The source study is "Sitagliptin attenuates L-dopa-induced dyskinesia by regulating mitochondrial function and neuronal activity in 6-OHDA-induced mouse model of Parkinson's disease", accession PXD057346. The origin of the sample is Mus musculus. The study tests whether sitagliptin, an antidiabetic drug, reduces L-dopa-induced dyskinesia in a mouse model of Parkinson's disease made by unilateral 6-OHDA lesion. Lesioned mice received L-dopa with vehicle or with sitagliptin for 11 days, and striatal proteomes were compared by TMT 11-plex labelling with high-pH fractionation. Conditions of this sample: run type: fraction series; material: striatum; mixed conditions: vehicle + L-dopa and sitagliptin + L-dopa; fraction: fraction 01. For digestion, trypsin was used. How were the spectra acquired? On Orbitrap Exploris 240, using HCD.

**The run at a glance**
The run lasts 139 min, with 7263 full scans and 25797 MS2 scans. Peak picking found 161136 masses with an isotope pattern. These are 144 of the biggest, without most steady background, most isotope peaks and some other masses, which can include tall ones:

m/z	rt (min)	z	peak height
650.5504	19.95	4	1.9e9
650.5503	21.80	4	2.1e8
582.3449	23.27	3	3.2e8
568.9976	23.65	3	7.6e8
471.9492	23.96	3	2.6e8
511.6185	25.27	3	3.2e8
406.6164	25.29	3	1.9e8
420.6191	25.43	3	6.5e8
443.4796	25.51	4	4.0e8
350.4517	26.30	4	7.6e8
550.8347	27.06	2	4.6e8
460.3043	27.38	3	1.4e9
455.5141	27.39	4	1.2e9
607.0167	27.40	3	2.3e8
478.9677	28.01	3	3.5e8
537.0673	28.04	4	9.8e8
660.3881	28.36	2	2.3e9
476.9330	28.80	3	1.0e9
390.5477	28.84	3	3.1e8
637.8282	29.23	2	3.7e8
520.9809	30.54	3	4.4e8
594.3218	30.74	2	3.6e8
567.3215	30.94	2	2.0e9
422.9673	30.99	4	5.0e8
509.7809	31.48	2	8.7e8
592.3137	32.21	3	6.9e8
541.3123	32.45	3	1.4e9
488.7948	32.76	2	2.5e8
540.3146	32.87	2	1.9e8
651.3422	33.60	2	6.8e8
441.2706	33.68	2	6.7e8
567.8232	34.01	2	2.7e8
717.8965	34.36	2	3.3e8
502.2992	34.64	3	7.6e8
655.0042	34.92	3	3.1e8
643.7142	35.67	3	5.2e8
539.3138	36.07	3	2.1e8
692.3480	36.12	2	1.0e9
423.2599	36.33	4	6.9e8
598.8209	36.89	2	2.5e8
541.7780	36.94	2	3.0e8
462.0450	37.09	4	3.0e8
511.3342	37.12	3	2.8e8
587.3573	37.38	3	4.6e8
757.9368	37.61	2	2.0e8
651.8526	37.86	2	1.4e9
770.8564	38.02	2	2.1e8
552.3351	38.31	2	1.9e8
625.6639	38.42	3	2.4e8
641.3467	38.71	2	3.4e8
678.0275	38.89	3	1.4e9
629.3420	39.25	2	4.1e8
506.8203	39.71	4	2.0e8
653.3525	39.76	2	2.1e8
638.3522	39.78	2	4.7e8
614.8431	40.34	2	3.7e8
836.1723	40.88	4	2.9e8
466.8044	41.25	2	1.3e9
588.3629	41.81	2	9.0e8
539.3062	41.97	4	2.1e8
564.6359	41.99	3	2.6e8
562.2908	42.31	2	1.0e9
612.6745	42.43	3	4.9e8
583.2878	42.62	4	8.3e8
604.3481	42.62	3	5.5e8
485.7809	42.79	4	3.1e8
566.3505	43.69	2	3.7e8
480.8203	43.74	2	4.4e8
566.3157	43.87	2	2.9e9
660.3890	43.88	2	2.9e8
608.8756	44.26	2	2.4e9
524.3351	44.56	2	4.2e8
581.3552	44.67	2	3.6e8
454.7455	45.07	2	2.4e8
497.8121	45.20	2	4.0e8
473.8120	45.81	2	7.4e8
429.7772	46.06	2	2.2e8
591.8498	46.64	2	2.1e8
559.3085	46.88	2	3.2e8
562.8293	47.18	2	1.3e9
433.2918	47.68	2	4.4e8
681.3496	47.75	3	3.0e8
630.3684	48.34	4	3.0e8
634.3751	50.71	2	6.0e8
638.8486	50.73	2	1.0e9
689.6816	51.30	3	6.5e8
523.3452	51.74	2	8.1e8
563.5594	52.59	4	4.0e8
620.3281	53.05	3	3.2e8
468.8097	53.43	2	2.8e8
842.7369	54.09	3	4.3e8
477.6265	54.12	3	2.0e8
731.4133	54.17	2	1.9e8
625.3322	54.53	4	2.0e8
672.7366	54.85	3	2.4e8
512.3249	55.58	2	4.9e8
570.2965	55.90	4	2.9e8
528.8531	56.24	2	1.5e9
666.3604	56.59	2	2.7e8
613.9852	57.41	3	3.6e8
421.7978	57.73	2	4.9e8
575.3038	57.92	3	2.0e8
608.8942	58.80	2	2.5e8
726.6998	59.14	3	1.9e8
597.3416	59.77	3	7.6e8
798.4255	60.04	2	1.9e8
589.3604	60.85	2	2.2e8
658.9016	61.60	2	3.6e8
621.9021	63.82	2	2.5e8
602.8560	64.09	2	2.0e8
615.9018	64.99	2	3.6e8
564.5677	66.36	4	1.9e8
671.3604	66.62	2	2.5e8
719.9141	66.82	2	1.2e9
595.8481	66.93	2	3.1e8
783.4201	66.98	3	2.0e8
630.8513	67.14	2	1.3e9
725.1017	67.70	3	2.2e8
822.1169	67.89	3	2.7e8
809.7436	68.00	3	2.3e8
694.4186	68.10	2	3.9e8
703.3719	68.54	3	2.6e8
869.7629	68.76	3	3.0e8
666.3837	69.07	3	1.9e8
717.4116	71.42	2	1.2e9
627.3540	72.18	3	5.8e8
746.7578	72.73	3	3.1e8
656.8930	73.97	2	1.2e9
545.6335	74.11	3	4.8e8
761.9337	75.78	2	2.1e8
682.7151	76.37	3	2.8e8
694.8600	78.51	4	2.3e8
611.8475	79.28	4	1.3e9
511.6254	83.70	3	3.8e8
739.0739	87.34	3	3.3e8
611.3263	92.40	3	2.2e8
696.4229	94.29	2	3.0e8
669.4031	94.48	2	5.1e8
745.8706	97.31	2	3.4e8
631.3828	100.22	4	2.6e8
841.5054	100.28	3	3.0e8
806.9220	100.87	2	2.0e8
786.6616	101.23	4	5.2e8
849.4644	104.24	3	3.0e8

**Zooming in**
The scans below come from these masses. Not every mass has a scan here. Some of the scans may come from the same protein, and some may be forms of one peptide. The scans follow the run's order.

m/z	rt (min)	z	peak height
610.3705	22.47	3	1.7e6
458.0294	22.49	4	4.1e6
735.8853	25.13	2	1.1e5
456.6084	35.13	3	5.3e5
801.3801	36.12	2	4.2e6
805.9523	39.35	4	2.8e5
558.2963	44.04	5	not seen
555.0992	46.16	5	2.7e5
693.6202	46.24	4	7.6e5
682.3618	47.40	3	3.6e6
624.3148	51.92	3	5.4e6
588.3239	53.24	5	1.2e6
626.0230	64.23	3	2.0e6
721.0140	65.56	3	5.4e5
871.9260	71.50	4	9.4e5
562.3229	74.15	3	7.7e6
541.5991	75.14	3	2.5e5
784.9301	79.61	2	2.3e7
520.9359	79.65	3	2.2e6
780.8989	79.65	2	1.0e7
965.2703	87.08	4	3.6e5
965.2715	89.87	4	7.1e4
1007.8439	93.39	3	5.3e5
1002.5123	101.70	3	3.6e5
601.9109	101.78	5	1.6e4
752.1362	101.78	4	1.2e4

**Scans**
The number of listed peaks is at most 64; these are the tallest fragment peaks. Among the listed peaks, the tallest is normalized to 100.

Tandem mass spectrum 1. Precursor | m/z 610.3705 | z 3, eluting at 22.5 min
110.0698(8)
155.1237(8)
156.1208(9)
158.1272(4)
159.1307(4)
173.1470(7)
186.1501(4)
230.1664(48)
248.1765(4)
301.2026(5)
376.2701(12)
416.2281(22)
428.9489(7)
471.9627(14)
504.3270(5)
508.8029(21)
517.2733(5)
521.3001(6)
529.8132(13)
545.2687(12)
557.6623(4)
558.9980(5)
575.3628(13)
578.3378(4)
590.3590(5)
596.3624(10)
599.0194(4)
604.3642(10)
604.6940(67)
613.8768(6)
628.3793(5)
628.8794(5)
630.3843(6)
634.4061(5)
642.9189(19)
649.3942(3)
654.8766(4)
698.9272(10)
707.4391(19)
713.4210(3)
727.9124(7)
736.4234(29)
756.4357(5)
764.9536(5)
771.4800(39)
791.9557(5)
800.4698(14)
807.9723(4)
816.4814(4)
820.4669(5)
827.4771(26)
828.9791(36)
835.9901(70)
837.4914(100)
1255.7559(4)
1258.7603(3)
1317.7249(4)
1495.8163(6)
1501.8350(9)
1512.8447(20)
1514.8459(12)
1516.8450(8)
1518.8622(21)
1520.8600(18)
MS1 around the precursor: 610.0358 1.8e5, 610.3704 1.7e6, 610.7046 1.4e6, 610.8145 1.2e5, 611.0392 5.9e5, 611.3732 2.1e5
Proposed sequence: (tmt)-ADEK(tmt)RPVAQK(tmt)
P(correct): 0.99
From: Phosphatidylinositol 4-phosphate 5-kinase type-1 gamma (Pip5k1c, O70161)
Fragment annotation: p-NH3+++ at 604.6940, intact tag at 230.1664, y(5)+ at 771.4800, b(2)+ at 416.2281, y(8)++ at 707.4391, y(7)++ at 642.9189, y(8)+++ at 471.9627, b(5)++ at 529.8132, y(3)+ at 575.3628, y(1)+ at 376.2701, b(3)+ at 545.2687, y(8)-NH3++ at 698.9272, p-H2O+++ at 604.3642, y(7)+++ at 428.9489, b(5)-NH3++ at 521.3001, b(1)+ at 301.2026, a(3)+ at 517.2733, y(9)-NH3++ at 756.4357, y(2)+ at 504.3270, y(9)++ at 764.9536, y(7)-NH3++ at 634.4061, b(8)-NH3++ at 654.8766, b(6)++ at 578.3378

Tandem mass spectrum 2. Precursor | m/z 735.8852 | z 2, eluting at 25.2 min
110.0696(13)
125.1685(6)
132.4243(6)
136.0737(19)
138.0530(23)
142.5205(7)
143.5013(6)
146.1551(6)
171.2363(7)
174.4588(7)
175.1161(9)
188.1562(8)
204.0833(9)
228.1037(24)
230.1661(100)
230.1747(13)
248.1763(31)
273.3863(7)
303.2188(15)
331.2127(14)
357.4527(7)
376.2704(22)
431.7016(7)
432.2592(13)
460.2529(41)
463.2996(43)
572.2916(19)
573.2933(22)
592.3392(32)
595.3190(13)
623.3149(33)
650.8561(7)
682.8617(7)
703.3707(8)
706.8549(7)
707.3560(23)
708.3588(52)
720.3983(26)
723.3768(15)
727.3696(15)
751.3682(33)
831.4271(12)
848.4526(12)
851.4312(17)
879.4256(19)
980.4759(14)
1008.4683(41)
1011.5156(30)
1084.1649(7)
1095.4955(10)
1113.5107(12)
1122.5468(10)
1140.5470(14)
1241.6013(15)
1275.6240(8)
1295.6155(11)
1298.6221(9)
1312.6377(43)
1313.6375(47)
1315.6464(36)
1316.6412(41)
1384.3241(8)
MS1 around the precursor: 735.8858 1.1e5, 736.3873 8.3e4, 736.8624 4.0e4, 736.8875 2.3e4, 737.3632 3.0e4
Proposed sequence: (tmt)-TEYQQESK(tmt)
P(correct): 0.99
From: Protein FAM76A (Fam76a, Q922G2)
Fragment annotation: intact tag at 230.1661, y(2)+ at 463.2996, b(2)+ at 460.2529, b(6)+ at 1008.4683, b(3)+ at 623.3149, b(4)+ at 751.3682, y(3)+ at 592.3392, y(6)+ at 1011.5156, y(4)+ at 720.3983, y(1)+ at 376.2704, b(5)+ at 879.4256, imm(Y) at 136.0737, a(5)+ at 851.4312, a(1)+ at 303.2188, a(4)+ at 723.3768, p-NH3++ at 727.3696, y(7)+ at 1140.5470, b(1)+ at 331.2127, a(6)+ at 980.4759, a(2)+ at 432.2592, a(3)+ at 595.3190, y(5)+ at 848.4526, y(5)-NH3+ at 831.4271, y(7)-H2O+ at 1122.5468, b(7)+ at 1095.4955, y(4)-NH3+ at 703.3707

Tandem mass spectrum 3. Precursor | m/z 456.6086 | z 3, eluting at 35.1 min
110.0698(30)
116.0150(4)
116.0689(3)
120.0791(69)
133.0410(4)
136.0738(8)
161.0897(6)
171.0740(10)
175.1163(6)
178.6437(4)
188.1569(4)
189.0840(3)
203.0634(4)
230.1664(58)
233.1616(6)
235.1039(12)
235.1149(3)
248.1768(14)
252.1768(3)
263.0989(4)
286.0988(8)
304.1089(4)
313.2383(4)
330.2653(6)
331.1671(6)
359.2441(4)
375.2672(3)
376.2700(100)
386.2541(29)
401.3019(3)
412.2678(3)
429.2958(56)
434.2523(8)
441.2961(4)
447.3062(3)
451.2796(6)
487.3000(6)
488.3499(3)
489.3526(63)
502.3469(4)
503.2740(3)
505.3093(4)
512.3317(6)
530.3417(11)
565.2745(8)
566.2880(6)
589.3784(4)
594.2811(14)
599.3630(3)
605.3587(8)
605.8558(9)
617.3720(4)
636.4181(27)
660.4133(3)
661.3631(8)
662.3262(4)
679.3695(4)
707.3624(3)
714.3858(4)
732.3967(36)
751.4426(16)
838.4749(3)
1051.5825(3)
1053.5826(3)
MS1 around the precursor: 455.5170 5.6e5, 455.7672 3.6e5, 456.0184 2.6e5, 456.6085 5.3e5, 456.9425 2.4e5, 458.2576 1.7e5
Proposed sequence: AK(tmt)TSDFLK(tmt)
P(correct): 0.99
From: Actin-related protein 2/3 complex subunit 2 (Arpc2, Q9CVB6)
Fragment annotation: y(1)+ at 376.2700, imm(F) at 120.0791, y(2)+ at 489.3526, intact tag at 230.1664, b(2)+ at 429.2958, b(5)+ at 732.3967, y(3)+ at 636.4181, y(4)+ at 751.4426, int DF-CO at 235.1039, b(3)+ at 530.3417, int TS-H2O at 171.0740, int TSD-H2O at 286.0988, int K(tmt)TSD at 661.3631, b(3)-H2O+ at 512.3317, int TS-CO at 161.0897, b(5)-H2O+ at 714.3858, int TSD at 304.1089, int SD at 203.0634, a(3)+ at 502.3469, y(1)-NH3+ at 359.2441, b(4)+ at 617.3720, int DF at 263.0989, a(4)+ at 589.3784, int TS at 189.0840, y(5)+ at 838.4749, b(2)-NH3+ at 412.2678, a(2)+ at 401.3019, b(4)-H2O+ at 599.3630

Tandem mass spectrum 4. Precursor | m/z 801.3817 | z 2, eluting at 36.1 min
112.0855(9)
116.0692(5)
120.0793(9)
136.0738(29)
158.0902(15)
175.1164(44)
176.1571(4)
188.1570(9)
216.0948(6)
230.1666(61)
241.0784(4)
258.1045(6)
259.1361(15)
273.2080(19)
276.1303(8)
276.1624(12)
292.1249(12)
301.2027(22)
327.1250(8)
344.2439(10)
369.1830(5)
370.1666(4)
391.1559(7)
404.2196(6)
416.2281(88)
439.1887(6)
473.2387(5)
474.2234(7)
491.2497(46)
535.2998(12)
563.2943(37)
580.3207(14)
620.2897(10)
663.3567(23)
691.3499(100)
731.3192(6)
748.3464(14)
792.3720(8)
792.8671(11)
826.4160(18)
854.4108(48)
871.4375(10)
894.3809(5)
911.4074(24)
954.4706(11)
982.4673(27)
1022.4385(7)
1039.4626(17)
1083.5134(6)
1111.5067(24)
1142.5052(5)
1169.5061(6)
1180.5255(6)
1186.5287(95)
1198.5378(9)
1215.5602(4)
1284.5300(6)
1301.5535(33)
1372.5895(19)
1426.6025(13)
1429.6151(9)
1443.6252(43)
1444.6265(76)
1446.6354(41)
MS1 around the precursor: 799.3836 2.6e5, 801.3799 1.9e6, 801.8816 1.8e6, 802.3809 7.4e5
Proposed sequence: (tmt)-ADFQYQESQTR
P(correct): 0.99
From: Protein FAM76A (Fam76a, Q922G2)
Fragment annotation: b(4)+ at 691.3499, y(9)+ at 1186.5287, b(2)+ at 416.2281, intact tag at 230.1666, b(5)+ at 854.4108, y(4)+ at 491.2497, y(1)+ at 175.1164, b(3)+ at 563.2943, y(10)+ at 1301.5535, imm(Y) at 136.0738, b(6)+ at 982.4673, y(7)+ at 911.4074, b(7)+ at 1111.5067, a(4)+ at 663.3567, b(1)+ at 301.2027, a(1)+ at 273.2080, a(5)+ at 826.4160, y(8)+ at 1039.4626, y(2)-NH3+ at 259.1361, y(1)-NH3+ at 158.0902, y(6)+ at 748.3464, int QY at 292.1249, a(3)+ at 535.2998, y(2)+ at 276.1624, p-NH3++ at 792.8671, a(6)+ at 954.4706, y(5)+ at 620.2897, b(8)+ at 1198.5378, imm(R-NH3) at 112.0855, imm(F) at 120.0793, int FQ at 276.1303, p-H2O++ at 792.3720, y(4)-NH3+ at 474.2234, int DFQ at 391.1559, y(8)-NH3+ at 1022.4385, y(3)+ at 404.2196, y(10)-NH3+ at 1284.5300, y(9)-NH3+ at 1169.5061, int QE at 258.1045, int SQ at 216.0948, a(7)+ at 1083.5134, y(6)-NH3+ at 731.3192, b(8)-H2O+ at 1180.5255, int FQY at 439.1887, y(4)-H2O+ at 473.2387, y(7)-NH3+ at 894.3809

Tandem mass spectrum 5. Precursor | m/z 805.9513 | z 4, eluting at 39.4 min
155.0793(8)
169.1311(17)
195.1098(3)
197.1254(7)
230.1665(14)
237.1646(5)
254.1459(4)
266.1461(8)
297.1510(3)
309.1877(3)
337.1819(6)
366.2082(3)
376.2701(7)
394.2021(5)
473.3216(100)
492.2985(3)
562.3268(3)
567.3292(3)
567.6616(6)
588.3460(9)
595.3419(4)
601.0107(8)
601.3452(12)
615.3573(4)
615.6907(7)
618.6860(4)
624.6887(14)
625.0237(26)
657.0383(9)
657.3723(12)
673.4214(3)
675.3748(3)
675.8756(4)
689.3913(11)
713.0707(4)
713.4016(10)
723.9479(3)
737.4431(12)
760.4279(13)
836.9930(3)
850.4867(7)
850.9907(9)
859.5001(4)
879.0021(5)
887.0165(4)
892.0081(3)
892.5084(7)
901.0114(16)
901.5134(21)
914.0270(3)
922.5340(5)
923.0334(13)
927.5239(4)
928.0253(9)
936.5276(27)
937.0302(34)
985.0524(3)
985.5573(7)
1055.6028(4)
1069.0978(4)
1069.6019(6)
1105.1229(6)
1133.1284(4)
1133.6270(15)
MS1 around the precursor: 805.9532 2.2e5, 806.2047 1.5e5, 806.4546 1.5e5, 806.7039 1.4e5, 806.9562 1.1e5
Proposed sequence: (tmt)-GK(tmt)NQTK(tmt)EPETAPPAAGPVATDPK(tmt)
P(correct): 0.99
From: UPF0235 protein C15orf40 homolog (Q9CRC3)
Fragment annotation: y(2)+ at 473.3216, b(11)++ isotope at 937.0302, b(11)++ at 936.5276, b(11)+++ isotope at 625.0237, b(10)++ isotope at 901.5134, int PV-CO at 169.1311, b(10)++ at 901.0114, b(11)+++ at 624.6887, intact tag at 230.1665, y(5)+ at 760.4279, b(7)++ at 737.4431, b(12)+++ isotope at 657.3723, b(10)+++ isotope at 601.3452, y(4)+ at 689.3913, b(12)+++ at 657.0383, y(3)+ at 588.3460, b(9)++ isotope at 850.9907, b(10)+++ at 601.0107, int APP at 266.1461, int GP at 155.0793, y(1)+ at 376.2701, int PV at 197.1254, b(9)++ at 850.4867, int APPA at 337.1819, b(14)++ isotope at 1069.6019, b(9)+++ isotope at 567.6616, int PPAAG at 394.2021, y(2)++ at 237.1646, y(6)+ at 859.5001, b(11)-H2O++ at 927.5239, b(14)+++ at 713.0707, b(16)++ at 1133.1284, b(14)++ at 1069.0978, int GPV at 254.1459, y(12)++ isotope at 675.8756, b(10)-H2O++ at 892.0081, int PP at 195.1098, b(9)+++ at 567.3292, y(12)++ at 675.3748, b(12)++ at 985.0524, int PAAG at 297.1510

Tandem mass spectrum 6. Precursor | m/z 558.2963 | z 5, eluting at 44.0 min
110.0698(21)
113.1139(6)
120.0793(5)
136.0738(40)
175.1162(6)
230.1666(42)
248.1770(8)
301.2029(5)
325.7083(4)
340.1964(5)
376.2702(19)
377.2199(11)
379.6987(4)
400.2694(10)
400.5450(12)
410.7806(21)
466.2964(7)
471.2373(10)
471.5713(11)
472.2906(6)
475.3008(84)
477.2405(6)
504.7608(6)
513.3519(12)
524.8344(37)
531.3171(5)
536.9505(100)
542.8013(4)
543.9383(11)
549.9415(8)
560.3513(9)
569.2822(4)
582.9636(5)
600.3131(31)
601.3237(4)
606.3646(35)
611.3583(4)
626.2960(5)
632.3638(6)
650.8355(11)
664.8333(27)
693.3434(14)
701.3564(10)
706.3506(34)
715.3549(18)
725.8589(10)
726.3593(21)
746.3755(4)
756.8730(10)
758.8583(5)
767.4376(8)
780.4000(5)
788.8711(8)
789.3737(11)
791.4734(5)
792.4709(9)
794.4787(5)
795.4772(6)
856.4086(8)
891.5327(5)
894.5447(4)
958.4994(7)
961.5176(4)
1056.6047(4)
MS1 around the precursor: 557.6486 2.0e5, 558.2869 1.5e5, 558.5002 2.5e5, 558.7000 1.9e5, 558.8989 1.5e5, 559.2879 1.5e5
Proposed sequence: (tmt)-AVIHYRDDETM(ox)YVESK(tmt)K(tmt)
P(correct): 0.99
From: Actin-related protein 2/3 complex subunit 2 (Arpc2, Q9CVB6)
Fragment annotation: y(4)++ at 475.3008, intact tag at 230.1666, imm(Y) at 136.0738, y(5)++ at 524.8344, y(6)++ at 606.3646, b(10)-H2O++ at 706.3506, b(8)++ at 600.3131, b(9)++ at 664.8333, y(3)++ at 410.7806, imm(H) at 110.0698, y(1)+ at 376.2702, b(10)++ at 715.3549, b(3)+ at 513.3519, b(8)+++ at 400.5450, b(11)++ isotope at 789.3737, b(2)+ at 400.2694, b(11)++ at 788.8711, y(4)-H2O++ at 466.2964, b(10)+++ at 477.2405, b(1)+ at 301.2029, b(4)++ at 325.7083, b(7)++ at 542.8013

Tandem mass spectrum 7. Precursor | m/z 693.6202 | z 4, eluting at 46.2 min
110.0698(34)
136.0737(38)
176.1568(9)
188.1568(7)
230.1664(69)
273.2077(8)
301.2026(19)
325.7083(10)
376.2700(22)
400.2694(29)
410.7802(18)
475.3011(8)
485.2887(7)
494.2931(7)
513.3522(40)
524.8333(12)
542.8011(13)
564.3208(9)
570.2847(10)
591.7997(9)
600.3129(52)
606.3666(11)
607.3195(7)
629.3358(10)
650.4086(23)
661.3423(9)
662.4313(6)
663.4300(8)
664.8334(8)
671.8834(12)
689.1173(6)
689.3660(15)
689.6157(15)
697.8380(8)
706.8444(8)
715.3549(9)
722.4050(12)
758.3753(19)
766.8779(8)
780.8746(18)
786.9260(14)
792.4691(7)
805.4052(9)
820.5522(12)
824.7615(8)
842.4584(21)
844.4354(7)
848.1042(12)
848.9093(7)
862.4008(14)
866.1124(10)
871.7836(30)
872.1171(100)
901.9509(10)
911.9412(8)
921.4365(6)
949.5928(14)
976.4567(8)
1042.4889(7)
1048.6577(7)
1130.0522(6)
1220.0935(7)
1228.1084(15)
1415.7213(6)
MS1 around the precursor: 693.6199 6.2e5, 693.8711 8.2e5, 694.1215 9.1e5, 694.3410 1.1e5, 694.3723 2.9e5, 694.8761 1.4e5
Relative to scan 6, the neutral mass is about 15.99 Da lighter. Recurring here: that scan's b(8)++, b(9)++, b(10)++, y(1)+, y(3)++, y(4)++, y(5)++ and y(6)++. Shifted by that mass, divided by the ion's charge: that scan's b(11)++ to 780.8746.
Proposed sequence: (tmt)-AVIHYRDDETMYVESK(tmt)K(tmt)
P(correct): 0.99
From: Actin-related protein 2/3 complex subunit 2 (Arpc2, Q9CVB6)
Fragment annotation: intact tag at 230.1664, b(8)++ at 600.3129, b(3)+ at 513.3522, imm(Y) at 136.0737, imm(H) at 110.0698, b(2)+ at 400.2694, b(4)+ at 650.4086, y(1)+ at 376.2700, b(1)+ at 301.2026, b(11)++ at 780.8746, y(3)++ at 410.7802, p-NH3++++ at 689.3660, p-NH3++++ isotope at 689.6157, y(9)++ at 786.9260, b(12)++ at 862.4008, y(4)+ at 949.5928, b(7)++ at 542.8011, y(7)++ at 671.8834, y(3)+ at 820.5522, y(8)++ at 722.4050, y(5)++ at 524.8333, y(6)++ at 606.3666, b(4)++ at 325.7083, y(11)++ at 901.9509, b(8)-NH3++ at 591.7997, b(10)++ at 715.3549, b(14)++ at 976.4567, b(9)++ at 664.8334, y(4)++ at 475.3011, b(10)-NH3++ at 706.8444, a(1)+ at 273.2077, b(13)++ at 911.9412, y(10)++ at 844.4354, y(5)+ at 1048.6577, b(6)++ at 485.2887, p-H2O++++ at 689.1173, y(14)++ at 1130.0522

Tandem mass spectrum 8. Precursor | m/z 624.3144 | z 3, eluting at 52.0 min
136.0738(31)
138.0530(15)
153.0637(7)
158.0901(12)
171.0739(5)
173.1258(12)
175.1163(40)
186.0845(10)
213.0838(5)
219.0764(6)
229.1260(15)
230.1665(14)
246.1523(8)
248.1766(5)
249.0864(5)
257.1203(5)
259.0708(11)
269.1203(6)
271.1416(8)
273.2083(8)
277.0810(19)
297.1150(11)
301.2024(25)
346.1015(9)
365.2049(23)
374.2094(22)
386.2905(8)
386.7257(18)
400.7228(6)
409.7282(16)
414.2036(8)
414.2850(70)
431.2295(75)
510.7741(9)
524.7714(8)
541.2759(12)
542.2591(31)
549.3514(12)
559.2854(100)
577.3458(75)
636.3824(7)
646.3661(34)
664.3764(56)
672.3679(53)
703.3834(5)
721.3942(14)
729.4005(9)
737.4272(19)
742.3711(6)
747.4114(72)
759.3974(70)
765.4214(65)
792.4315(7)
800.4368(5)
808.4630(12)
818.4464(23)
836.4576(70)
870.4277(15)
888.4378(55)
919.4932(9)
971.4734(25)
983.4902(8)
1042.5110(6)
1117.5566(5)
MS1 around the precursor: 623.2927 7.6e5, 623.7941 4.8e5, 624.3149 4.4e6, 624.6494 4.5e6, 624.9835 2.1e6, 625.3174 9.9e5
Proposed sequence: (tmt)-ALYSTAM(ox)ESIQGGAAR
P(correct): 0.99
From: Phosphatidylinositol 4-phosphate 5-kinase type-1 gamma (Pip5k1c, O70161)
Fragment annotation: y(6)+ at 559.2854, y(5)+ at 431.2295, b(3)+ at 577.3458, b(5)-H2O+ at 747.4114, b(2)+ at 414.2850, b(6)+ at 836.4576, y(8)+ at 759.3974, b(5)+ at 765.4214, b(4)+ at 664.3764, y(9)+ at 888.4378, y(7)+ at 672.3679, y(1)+ at 175.1163, b(4)-H2O+ at 646.3661, y(6)-NH3+ at 542.2591, imm(Y) at 136.0738, b(1)+ at 301.2024, y(10)-CH4SO+ at 971.4734, b(6)-H2O+ at 818.4464, y(4)+ at 374.2094, a(5)+ at 737.4272, int M(ox)E at 277.0810, y(2)-NH3+ at 229.1260, y(9)-H2O+ at 870.4277, intact tag at 230.1665, y(1)-NH3+ at 158.0901, a(3)+ at 549.3514, a(6)+ at 808.4630, int M(ox)E-H2O at 259.0708, int QG at 186.0845, b(7)-CH4SO+ at 919.4932, y(2)+ at 246.1523, a(2)+ at 386.2905, y(5)-NH3+ at 414.2036, b(7)+ at 983.4902, a(1)+ at 273.2083, a(4)+ at 636.3824, y(11)-CH4SO+ at 1042.5110, y(8)-NH3+ at 742.3711, int AM(ox) at 219.0764, int M(ox)E-CO at 249.0864, int GGAA at 257.1203

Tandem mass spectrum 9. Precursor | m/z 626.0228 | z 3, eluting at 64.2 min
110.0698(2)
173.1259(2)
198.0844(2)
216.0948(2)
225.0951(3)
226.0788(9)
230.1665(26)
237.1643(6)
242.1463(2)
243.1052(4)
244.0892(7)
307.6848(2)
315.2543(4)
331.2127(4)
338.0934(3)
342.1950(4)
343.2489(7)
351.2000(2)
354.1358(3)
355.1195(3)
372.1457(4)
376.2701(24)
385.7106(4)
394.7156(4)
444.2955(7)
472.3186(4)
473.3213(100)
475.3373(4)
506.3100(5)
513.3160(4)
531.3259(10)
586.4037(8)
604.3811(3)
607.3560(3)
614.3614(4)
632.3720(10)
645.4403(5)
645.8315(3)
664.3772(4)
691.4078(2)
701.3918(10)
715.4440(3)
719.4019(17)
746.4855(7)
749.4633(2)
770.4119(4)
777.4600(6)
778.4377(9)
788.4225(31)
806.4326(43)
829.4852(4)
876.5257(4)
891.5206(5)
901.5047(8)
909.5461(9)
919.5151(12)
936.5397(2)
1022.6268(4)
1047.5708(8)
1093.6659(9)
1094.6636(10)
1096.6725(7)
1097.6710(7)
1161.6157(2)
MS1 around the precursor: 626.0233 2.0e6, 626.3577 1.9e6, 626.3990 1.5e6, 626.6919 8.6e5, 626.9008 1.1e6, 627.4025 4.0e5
Proposed sequence: (tmt)-TLSTSSIQNEIPK(tmt)
P(correct): 0.99
From: Protein FAM76A (Fam76a, Q922G2)
Fragment annotation: y(2)+ at 473.3213, b(6)+ at 806.4326, b(6)-H2O+ at 788.4225, intact tag at 230.1665, y(1)+ at 376.2701, b(5)+ at 719.4019, b(7)+ at 919.5151, b(4)+ at 632.3720, b(5)-H2O+ at 701.3918, b(3)+ at 531.3259, int NE-H2O at 226.0788, a(6)+ at 778.4377, b(7)-H2O+ at 901.5047, b(8)+ at 1047.5708, y(3)+ at 586.4037, b(2)+ at 444.2955, int NE at 244.0892, y(2)++ at 237.1643, a(7)+ at 891.5206, int QN at 243.1052, y(5)+ at 829.4852, b(4)-H2O+ at 614.3614, b(3)-H2O+ at 513.3160, int QNE at 372.1457, b(1)+ at 331.2127, int QNE-H2O at 354.1358, y(4)+ at 715.4440, a(4)+ at 604.3811, a(5)+ at 691.4078, int NE-CO at 216.0948, b(9)+ at 1161.6157, int IQ at 242.1463
Probably mixed in: (tmt)-LYTGLVK(tmt)/2 at m/z 626.40, with y(2)+ at 475.3373, b(2)+ at 506.3100, b(3)+ at 607.3560, y(4)+ at 645.4403, b(4)+ at 664.3772, y(5)+ at 746.4855, b(5)+ at 777.4600, b(6)+ at 876.5257, y(6)+ at 909.5461

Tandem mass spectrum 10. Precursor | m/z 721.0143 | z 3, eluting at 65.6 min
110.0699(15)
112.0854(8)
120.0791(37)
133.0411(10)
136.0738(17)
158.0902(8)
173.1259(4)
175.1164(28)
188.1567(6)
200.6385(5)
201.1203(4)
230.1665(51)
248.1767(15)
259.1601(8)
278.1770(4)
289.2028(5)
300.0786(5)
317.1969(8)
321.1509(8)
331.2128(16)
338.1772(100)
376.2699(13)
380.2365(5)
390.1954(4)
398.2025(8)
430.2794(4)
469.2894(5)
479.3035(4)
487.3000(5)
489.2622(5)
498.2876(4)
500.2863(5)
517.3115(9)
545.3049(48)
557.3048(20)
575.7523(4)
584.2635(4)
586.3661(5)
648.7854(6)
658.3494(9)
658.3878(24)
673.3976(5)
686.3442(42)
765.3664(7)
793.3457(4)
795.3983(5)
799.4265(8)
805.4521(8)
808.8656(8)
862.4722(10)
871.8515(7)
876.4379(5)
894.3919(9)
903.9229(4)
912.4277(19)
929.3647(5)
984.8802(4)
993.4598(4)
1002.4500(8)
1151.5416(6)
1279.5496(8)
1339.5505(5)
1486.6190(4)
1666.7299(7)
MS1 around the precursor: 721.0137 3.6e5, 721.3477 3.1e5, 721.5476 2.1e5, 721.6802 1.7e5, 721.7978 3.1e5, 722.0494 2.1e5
Proposed sequence: (tmt)-SLDLFGC(cam)EVTNRSDYR
P(correct): 0.99
From: Acidic leucine-rich nuclear phosphoprotein 32 family member B (Anp32b, Q9EST5)
Fragment annotation: y(2)+ at 338.1772, intact tag at 230.1665, b(3)+ at 545.3049, imm(F) at 120.0791, y(1)+ at 175.1164, b(4)+ at 658.3878, b(14)++ at 912.4277, imm(Y) at 136.0738, b(6)+ at 862.4722, imm(C(cam)) at 133.0411, y(7)-NH3+ at 894.3919, a(3)+ at 517.3115, y(13)++ at 808.8656, b(5)+ at 805.4521, y(1)-NH3+ at 158.0902, imm(R-NH3) at 112.0854, b(1)+ at 317.1969, y(2)-NH3+ at 321.1509, b(8)+ at 1151.5416, int LDLF at 489.2622, a(1)+ at 289.2028, y(11)-NH3+ at 1339.5505, b(2)+ at 430.2794, int VT-CO at 173.1259, y(6)-NH3+ at 793.3457, int VT at 201.1203, y(8)-NH3+ at 993.4598, y(12)-NH3+ at 1486.6190, b(14)-NH3++ at 903.9229

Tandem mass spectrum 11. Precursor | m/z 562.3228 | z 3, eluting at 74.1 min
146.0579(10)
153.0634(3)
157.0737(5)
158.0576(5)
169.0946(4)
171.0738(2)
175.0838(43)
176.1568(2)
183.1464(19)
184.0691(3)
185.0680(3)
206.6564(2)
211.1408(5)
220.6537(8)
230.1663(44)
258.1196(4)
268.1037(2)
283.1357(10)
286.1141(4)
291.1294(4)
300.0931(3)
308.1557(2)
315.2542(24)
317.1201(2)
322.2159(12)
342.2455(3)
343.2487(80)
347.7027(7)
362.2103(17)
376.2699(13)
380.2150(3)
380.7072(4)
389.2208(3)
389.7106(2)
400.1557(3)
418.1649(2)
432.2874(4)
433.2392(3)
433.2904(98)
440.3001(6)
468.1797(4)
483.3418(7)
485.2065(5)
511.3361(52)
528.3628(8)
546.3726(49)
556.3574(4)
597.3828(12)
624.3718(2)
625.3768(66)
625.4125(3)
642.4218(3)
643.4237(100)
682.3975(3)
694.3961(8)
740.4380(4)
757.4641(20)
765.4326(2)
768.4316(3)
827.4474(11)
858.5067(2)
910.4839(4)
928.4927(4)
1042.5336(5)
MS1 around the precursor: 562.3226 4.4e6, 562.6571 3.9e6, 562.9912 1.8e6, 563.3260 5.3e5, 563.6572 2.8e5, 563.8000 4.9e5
Proposed sequence: (tmt)-IPANW(ox)TNPLGK(tmt)
P(correct): 0.90
From: Tripeptidyl-peptidase 2 (Tpp2, Q64514)
Fragment annotation: y(4)+ at 643.4237, y(2)+ at 433.2904, b(1)+ at 343.2487, b(4)+ at 625.3768, b(3)+ at 511.3361, y(3)+ at 546.3726, intact tag at 230.1663, a(1)+ at 315.2542, y(5)+ at 757.4641, int PL-CO at 183.1464, y(1)+ at 376.2699, y(4)++ at 322.2159, a(4)+ at 597.3828, b(5)+ at 827.4474, int PAN at 283.1357, y(3)-H2O+ at 528.3628, a(3)+ at 483.3418, b(2)+ at 440.3001, b(7)+ at 1042.5336, int PANW(ox) at 485.2065, int PL at 211.1408, b(6)+ at 928.4927, int PA at 169.0946, y(5)-NH3+ at 740.4380, b(6)-H2O+ at 910.4839, int NW(ox)T-H2O at 400.1557, y(4)-H2O+ at 625.4125, int NW(ox) at 317.1201, y(6)+ at 858.5067, int NW(ox)T at 418.1649

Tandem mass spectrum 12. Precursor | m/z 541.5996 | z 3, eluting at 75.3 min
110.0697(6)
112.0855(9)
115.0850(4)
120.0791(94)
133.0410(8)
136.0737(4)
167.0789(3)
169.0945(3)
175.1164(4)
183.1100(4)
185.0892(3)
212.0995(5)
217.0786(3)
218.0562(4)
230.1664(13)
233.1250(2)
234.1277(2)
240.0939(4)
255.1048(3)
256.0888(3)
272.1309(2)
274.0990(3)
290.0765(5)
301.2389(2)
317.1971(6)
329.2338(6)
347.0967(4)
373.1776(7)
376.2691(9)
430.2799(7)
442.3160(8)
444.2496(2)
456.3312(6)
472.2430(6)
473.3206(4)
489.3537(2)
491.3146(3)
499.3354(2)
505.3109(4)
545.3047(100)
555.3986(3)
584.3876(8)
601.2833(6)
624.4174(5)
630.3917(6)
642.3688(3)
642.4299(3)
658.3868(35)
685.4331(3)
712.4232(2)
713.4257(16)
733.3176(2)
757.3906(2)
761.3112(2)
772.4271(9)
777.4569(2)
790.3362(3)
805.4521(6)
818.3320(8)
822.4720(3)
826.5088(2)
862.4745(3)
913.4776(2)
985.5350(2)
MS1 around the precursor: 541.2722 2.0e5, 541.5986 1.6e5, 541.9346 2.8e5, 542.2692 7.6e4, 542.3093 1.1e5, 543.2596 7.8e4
Against scan 10, the neutral mass is about 538.24 Da lighter. Recurring here: scan 10's b(1)+, b(2)+, b(3)+, b(4)+, b(5)+, b(6)+ and y(1)+.
Proposed sequence: (tmt)-SLDLFGC(cam)EVTN(-nh3)R
P(correct): 0.75
From: Acidic leucine-rich nuclear phosphoprotein 32 family member B (Anp32b, Q9EST5), if the peptide is right
Fragment annotation: b(3)+ at 545.3047, imm(F) at 120.0791, b(4)+ at 658.3868, intact tag at 230.1664, imm(R-NH3) at 112.0855, y(7)+ at 818.3320, imm(C(cam)) at 133.0410, y(3)+ at 373.1776, b(2)+ at 430.2799, y(5)+ at 601.2833, y(4)+ at 472.2430, a(4)+ at 630.3917, b(1)+ at 317.1971, b(5)+ at 805.4521, int C(cam)E at 290.0765, int GC(cam) at 218.0562, y(1)+ at 175.1164, int GC(cam)E at 347.0967, b(6)+ at 862.4745, y(2)-NH3+ at 255.1048, y(6)+ at 761.3112, y(2)+ at 272.1309, a(5)+ at 777.4569

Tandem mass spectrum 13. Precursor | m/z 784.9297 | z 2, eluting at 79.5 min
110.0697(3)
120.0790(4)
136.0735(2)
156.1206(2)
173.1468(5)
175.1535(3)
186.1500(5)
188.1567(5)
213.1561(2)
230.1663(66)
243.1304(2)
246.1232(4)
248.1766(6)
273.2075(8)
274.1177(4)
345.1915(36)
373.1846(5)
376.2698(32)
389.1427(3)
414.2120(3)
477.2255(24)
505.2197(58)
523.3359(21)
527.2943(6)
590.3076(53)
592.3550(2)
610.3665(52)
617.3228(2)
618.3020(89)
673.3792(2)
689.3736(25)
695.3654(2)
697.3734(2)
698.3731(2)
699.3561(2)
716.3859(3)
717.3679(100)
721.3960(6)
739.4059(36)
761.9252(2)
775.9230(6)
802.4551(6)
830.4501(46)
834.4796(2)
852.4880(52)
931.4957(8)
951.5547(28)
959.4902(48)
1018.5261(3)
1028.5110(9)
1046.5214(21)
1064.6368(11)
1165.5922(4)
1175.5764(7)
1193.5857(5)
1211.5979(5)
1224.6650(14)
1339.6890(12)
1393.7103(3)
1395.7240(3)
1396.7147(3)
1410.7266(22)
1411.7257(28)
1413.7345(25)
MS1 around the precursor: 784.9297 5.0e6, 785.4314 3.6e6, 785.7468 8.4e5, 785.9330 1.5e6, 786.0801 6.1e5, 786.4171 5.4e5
Proposed sequence: (tmt)-DC(cam)LVLESFK(tmt)
P(correct): 0.99
From: Phosphatidylinositol 4-phosphate 5-kinase type-1 gamma (Pip5k1c, O70161)
Fragment annotation: b(4)+ at 717.3679, b(3)+ at 618.3020, intact tag at 230.1663, b(2)+ at 505.2197, a(3)+ at 590.3076, y(3)+ at 610.3665, y(5)+ at 852.4880, b(6)+ at 959.4902, b(5)+ at 830.4501, b(1)+ at 345.1915, y(4)+ at 739.4059, y(1)+ at 376.2698, y(6)+ at 951.5547, a(4)+ at 689.3736, a(2)+ at 477.2255, b(7)+ at 1046.5214, y(2)+ at 523.3359, y(8)+ at 1224.6650, y(7)+ at 1064.6368, b(7)-H2O+ at 1028.5110, a(6)+ at 931.4957, b(8)-H2O+ at 1175.5764, a(5)+ at 802.4551, y(4)-H2O+ at 721.3960, p-H2O++ at 775.9230, int C(cam)LV at 373.1846, b(8)+ at 1193.5857, int C(cam)L at 274.1177, a(8)+ at 1165.5922, imm(F) at 120.0790, int C(cam)L-CO at 246.1232, a(7)+ at 1018.5261, int LV at 213.1561, b(4)-H2O+ at 699.3561, y(5)-H2O+ at 834.4796, int LE at 243.1304, y(3)-H2O+ at 592.3550

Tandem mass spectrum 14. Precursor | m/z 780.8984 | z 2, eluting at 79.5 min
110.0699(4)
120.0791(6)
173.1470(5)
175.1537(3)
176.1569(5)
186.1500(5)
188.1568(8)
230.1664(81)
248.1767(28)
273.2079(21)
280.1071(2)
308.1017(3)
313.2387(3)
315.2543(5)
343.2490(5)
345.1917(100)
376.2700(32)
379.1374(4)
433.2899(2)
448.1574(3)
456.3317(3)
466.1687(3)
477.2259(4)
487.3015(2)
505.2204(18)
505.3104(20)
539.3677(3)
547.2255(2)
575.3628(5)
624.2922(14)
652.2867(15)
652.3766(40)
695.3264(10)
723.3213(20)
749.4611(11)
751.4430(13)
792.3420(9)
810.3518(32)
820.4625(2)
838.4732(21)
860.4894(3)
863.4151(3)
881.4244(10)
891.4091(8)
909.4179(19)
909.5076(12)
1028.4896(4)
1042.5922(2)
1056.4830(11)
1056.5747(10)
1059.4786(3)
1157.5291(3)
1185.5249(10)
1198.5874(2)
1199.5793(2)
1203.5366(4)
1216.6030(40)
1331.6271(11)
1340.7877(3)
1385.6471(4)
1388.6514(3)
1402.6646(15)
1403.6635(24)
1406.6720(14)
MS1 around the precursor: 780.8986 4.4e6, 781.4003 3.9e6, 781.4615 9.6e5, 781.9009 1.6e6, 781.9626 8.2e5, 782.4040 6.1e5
Proposed sequence: (tmt)-N(deam)C(cam)FASVFEK(tmt)
P(correct): 0.99
From: Actin-related protein 2/3 complex subunit 2 (Arpc2, Q9CVB6)
Fragment annotation: b(1)+ at 345.1917, intact tag at 230.1664, y(8)+ at 1216.6030, y(3)+ at 652.3766, y(1)+ at 376.2700, b(5)+ at 810.3518, y(5)+ at 838.4732, b(4)+ at 723.3213, y(2)+ at 505.3104, b(6)+ at 909.4179, b(2)+ at 505.2204, b(3)+ at 652.2867, a(3)+ at 624.2922, y(4)+ at 751.4430, y(6)+ at 909.5076, b(7)+ at 1056.4830, b(8)+ at 1185.5249, a(6)+ at 881.4244, a(4)+ at 695.3264, y(7)+ at 1056.5747, b(5)-H2O+ at 792.3420, b(6)-H2O+ at 891.4091, imm(F) at 120.0791, int C(cam)FA at 379.1374, a(7)+ at 1028.4896, a(2)+ at 477.2259, a(8)+ at 1157.5291, int C(cam)F at 308.1017, int C(cam)FAS at 466.1687, int C(cam)F-CO at 280.1071, y(2)-H2O+ at 487.3015, y(8)-NH3+ at 1199.5793, y(8)-H2O+ at 1198.5874, y(5)-H2O+ at 820.4625

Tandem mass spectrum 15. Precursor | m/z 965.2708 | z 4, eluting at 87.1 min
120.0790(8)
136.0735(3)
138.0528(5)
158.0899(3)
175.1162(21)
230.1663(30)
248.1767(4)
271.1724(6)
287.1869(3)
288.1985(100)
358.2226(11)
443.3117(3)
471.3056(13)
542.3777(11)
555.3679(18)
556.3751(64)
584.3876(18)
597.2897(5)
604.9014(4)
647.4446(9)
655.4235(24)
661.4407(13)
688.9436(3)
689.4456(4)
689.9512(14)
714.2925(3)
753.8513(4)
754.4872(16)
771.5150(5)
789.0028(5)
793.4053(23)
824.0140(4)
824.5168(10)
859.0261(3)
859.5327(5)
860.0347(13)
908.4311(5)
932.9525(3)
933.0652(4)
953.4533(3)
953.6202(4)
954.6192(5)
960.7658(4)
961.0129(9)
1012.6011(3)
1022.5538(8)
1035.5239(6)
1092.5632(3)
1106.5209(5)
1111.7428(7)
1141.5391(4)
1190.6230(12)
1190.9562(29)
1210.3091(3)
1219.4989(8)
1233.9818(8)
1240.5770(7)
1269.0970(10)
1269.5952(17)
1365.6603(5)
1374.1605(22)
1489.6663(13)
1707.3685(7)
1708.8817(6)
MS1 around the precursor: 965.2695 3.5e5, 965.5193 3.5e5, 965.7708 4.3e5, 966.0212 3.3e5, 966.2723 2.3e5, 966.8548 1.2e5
Proposed sequence: (tmt)-GALLAVK(tmt)PLGPTAAFSASQIPSEREDVQYDLR
P(correct): 0.99
From: Phosphatidylinositol 4-phosphate 5-kinase type-1 gamma (Pip5k1c, O70161)
Fragment annotation: y(2)+ at 288.1985, b(7)++ at 556.3751, intact tag at 230.1663, b(30)+++ at 1190.9562, b(5)+ at 655.4235, y(6)+ at 793.4053, y(25)++ at 1374.1605, y(1)+ at 175.1162, b(4)+ at 584.3876, y(23)++ isotope at 1269.5952, b(6)+ at 754.4872, b(10)++ at 689.9512, y(12)-NH3+ at 1489.6663, b(9)++ at 661.4407, b(3)+ at 471.3056, b(14)++ at 860.0347, b(2)+ at 358.2226, b(13)++ at 824.5168, y(23)++ at 1269.0970, p-NH3++++ at 961.0129, b(26)+++ at 1022.5538, imm(F) at 120.0790, b(7)+ at 1111.7428, y(22)++ at 1240.5770, y(2)-NH3+ at 271.1724, y(26)+++ at 1035.5239, b(12)++ at 789.0028, y(9)++ at 597.2897, y(7)+ at 908.4311, y(25)-NH3++ at 1365.6603, y(12)++ at 753.8513, y(20)++ at 1141.5391, b(8)++ at 604.9014, p-H2O++++ at 960.7658, y(16)++ at 953.4533, b(17)++ at 1012.6011, b(1)+ at 287.1869, int PSERED at 714.2925, imm(Y) at 136.0735, y(1)-NH3+ at 158.0899, a(3)+ at 443.3117

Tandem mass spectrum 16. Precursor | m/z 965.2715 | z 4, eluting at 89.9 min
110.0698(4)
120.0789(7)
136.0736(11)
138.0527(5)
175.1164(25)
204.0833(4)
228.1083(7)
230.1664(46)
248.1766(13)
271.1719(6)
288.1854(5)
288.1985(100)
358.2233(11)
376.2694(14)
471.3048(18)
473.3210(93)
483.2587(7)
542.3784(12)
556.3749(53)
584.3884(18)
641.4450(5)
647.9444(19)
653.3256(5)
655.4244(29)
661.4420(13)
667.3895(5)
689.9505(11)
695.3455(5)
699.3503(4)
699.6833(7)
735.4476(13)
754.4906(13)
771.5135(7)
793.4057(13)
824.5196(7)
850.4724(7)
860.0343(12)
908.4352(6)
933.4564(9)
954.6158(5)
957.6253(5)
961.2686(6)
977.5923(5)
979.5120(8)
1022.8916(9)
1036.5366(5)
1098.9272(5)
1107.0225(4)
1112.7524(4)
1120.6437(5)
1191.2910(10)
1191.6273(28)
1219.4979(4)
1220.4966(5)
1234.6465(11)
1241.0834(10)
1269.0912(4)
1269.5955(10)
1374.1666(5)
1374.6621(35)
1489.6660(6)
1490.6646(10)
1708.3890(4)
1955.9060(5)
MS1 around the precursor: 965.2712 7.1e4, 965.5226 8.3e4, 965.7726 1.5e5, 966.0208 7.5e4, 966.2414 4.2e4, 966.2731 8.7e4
Same precursor as scan 15, but 3 min later. Recurring here: scan 15's b(13)++, b(14)++, y(1)+, y(2)+, y(6)+, y(7)+, y(23)++ and y(25)++.
Proposed sequence: (tmt)-GALLAVK(tmt)PLGPTAAFSASQIPSEREDVQYDLR
P(correct): 0.90
From: Phosphatidylinositol 4-phosphate 5-kinase type-1 gamma (Pip5k1c, O70161)
Fragment annotation: y(2)+ at 288.1985, b(7)++ at 556.3749, intact tag at 230.1664, b(5)+ at 655.4244, y(31)+++ isotope at 1191.6273, y(1)+ at 175.1164, b(4)+ at 584.3884, b(3)+ at 471.3048, b(9)++ at 661.4420, y(6)+ at 793.4057, b(6)+ at 754.4906, b(14)++ at 860.0343, b(10)++ at 689.9505, imm(Y) at 136.0736, b(2)+ at 358.2233, y(31)+++ at 1191.2910, y(12)-NH3+ isotope at 1490.6646, y(23)++ isotope at 1269.5955, imm(F) at 120.0789, b(13)++ at 824.5196, y(2)-NH3+ at 271.1719, y(7)+ at 908.4352, y(12)-NH3+ at 1489.6660, y(25)++ at 1374.1666, int LAVK(tmt) at 641.4450, y(23)++ at 1269.0912

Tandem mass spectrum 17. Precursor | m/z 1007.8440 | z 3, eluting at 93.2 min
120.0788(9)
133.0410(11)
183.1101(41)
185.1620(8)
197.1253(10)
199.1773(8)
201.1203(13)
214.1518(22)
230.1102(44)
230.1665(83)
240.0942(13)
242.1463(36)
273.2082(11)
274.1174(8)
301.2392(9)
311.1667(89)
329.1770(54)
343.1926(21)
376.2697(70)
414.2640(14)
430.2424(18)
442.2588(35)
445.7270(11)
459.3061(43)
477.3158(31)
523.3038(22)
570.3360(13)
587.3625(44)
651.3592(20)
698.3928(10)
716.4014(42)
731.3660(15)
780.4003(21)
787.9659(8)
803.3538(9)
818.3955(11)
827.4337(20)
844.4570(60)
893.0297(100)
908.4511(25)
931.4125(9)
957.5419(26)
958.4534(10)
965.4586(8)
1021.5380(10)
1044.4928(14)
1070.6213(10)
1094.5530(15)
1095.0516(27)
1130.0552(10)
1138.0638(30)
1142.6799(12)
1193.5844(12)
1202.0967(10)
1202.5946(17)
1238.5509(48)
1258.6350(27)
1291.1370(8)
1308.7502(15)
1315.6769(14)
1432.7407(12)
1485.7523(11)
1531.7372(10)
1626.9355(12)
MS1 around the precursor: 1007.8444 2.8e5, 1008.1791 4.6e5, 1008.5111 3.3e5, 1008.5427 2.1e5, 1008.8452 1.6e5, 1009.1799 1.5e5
Proposed sequence: VTQILQSPAFREDLEC(cam)LIQEQM(ox)K(tmt)
P(correct): 0.90
From: Gamma-adducin (Add3, Q9QYB5)
Fragment annotation: b(3)-H2O+ at 311.1667, intact tag at 230.1665, y(1)+ at 376.2697, y(5)-CH4SO+ at 844.4570, b(3)+ at 329.1770, y(3)-CH4SO+ at 587.3625, y(2)-CH4SO+ at 459.3061, y(4)-CH4SO+ at 716.4014, b(2)-H2O+ at 183.1101, b(4)+ at 442.2588, y(6)-CH4SO+ at 957.5419, y(5)+ at 908.4511, y(2)+ at 523.3038, y(4)+ at 780.4003, int TQI at 343.1926, y(3)+ at 651.3592, a(4)+ at 414.2640, b(2)+ at 201.1203, b(13)+ at 1485.7523, y(5)-H2O++ at 445.7270, imm(C(cam)) at 133.0410, y(6)+ at 1021.5380, y(7)-CH4SO+ at 1070.6213, imm(F) at 120.0788

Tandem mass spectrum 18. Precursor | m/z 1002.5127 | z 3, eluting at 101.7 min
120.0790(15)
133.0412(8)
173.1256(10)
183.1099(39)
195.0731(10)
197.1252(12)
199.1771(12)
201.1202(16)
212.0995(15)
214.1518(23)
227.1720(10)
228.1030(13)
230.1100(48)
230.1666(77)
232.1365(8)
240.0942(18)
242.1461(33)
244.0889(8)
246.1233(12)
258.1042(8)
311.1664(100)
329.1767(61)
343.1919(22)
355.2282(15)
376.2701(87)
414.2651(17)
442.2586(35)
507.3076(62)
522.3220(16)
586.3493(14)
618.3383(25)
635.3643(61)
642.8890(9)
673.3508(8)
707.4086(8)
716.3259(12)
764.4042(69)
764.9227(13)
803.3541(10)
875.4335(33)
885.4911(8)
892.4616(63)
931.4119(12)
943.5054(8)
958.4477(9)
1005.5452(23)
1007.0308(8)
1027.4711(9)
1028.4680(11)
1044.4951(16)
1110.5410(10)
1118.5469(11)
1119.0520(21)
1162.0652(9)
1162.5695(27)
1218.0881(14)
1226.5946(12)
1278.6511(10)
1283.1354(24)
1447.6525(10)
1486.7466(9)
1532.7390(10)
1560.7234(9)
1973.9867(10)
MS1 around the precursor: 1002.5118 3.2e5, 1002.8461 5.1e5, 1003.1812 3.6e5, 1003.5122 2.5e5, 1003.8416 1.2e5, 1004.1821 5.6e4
Compared with scan 17, this peptide measures about 15.99 Da lighter. Recurring here: scan 17's b(2)+, b(3)+, b(4)+ and y(1)+. Moved by the same mass: scan 17's y(2)+ to 507.3076, y(3)+ to 635.3643, y(4)+ to 764.4042, y(5)+ to 892.4616, y(6)+ to 1005.5452.
Proposed sequence: VTQILQSPAFREDLEC(cam)LIQEQMK(tmt)
P(correct): 0.99
From: Gamma-adducin (Add3, Q9QYB5)
Fragment annotation: b(3)-H2O+ at 311.1664, y(1)+ at 376.2701, intact tag at 230.1666, y(4)+ at 764.4042, y(5)+ at 892.4616, y(2)+ at 507.3076, b(3)+ at 329.1767, y(3)+ at 635.3643, int TQ at 230.1100, b(2)-H2O+ at 183.1099, b(4)+ at 442.2586, int QI at 242.1461, y(5)-NH3+ at 875.4335, y(3)-NH3+ at 618.3383, int QI-CO at 214.1518, y(6)+ at 1005.5452, int TQI at 343.1919, y(16)++ isotope at 1119.0520, int QE-H2O at 240.0942, a(4)+ at 414.2651, b(2)+ at 201.1202, int TQ-H2O at 212.0995, int QIL at 355.2282, imm(F) at 120.0790, int PAFRED at 716.3259, int IL-CO at 199.1771, y(16)++ at 1118.5469, y(8)+ at 1278.6511, int IL at 227.1720, a(2)+ at 173.1256, y(17)++ at 1162.0652, imm(C(cam)) at 133.0412, int QE at 258.1042

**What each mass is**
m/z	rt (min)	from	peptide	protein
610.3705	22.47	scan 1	(tmt)-ADEK(tmt)RPVAQK(tmt)	Pip5k1c
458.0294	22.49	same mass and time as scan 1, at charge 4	(tmt)-ADEK(tmt)RPVAQK(tmt)	Pip5k1c
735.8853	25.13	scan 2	(tmt)-TEYQQESK(tmt)	Fam76a
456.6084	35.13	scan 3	AK(tmt)TSDFLK(tmt)	Arpc2
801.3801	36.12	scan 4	(tmt)-ADFQYQESQTR	Fam76a
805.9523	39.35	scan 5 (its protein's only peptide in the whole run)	(tmt)-GK(tmt)NQTK(tmt)EPETAPPAAGPVATDPK(tmt)	UPF0235 protein C15orf40 homolog (Q9CRC3) (rests on one peptide)
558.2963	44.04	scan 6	(tmt)-AVIHYRDDETM(ox)YVESK(tmt)K(tmt)	Arpc2
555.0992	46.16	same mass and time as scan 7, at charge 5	(tmt)-AVIHYRDDETMYVESK(tmt)K(tmt)	Arpc2
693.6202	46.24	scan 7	(tmt)-AVIHYRDDETMYVESK(tmt)K(tmt)	Arpc2
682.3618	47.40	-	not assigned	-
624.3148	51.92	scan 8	(tmt)-ALYSTAM(ox)ESIQGGAAR	Pip5k1c
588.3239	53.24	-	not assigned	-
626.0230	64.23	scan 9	(tmt)-TLSTSSIQNEIPK(tmt)	Fam76a
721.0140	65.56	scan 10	(tmt)-SLDLFGC(cam)EVTNRSDYR	Anp32b
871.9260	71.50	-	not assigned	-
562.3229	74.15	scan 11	(tmt)-IPANW(ox)TNPLGK(tmt)	Tpp2
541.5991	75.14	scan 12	(tmt)-SLDLFGC(cam)EVTN(-nh3)R (uncertain)	Anp32b, if the peptide is right
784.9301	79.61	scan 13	(tmt)-DC(cam)LVLESFK(tmt)	Pip5k1c
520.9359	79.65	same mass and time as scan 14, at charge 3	(tmt)-N(deam)C(cam)FASVFEK(tmt)	Arpc2
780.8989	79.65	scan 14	(tmt)-N(deam)C(cam)FASVFEK(tmt)	Arpc2
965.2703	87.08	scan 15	(tmt)-GALLAVK(tmt)PLGPTAAFSASQIPSEREDVQYDLR	Pip5k1c
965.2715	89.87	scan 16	(tmt)-GALLAVK(tmt)PLGPTAAFSASQIPSEREDVQYDLR	Pip5k1c
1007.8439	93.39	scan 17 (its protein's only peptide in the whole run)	VTQILQSPAFREDLEC(cam)LIQEQM(ox)K(tmt)	Add3 (rests on one peptide)
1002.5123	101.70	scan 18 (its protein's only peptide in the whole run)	VTQILQSPAFREDLEC(cam)LIQEQMK(tmt)	Add3 (rests on one peptide)
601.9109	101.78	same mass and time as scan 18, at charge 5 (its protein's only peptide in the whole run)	VTQILQSPAFREDLEC(cam)LIQEQMK(tmt)	Add3 (rests on one peptide)
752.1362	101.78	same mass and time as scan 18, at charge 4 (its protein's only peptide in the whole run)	VTQILQSPAFREDLEC(cam)LIQEQMK(tmt)	Add3 (rests on one peptide)

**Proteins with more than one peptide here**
- Scans 1, 8, 13, 15 and 16: 4 peptides of Phosphatidylinositol 4-phosphate 5-kinase type-1 gamma (Pip5k1c, O70161). These scans cover residues 305-313, 342-367 and 460-491 of its 661 residues.
- Scans 2, 4 and 9: 3 peptides of Protein FAM76A (Fam76a, Q922G2). These scans cover residues 43-50, 174-186 and 251-261 of its 307 residues.
- Scans 3, 6, 7 and 14: 3 peptides of Actin-related protein 2/3 complex subunit 2 (Arpc2, Q9CVB6). These scans cover residues 119-127, 142-158 and 268-275 of its 300 residues.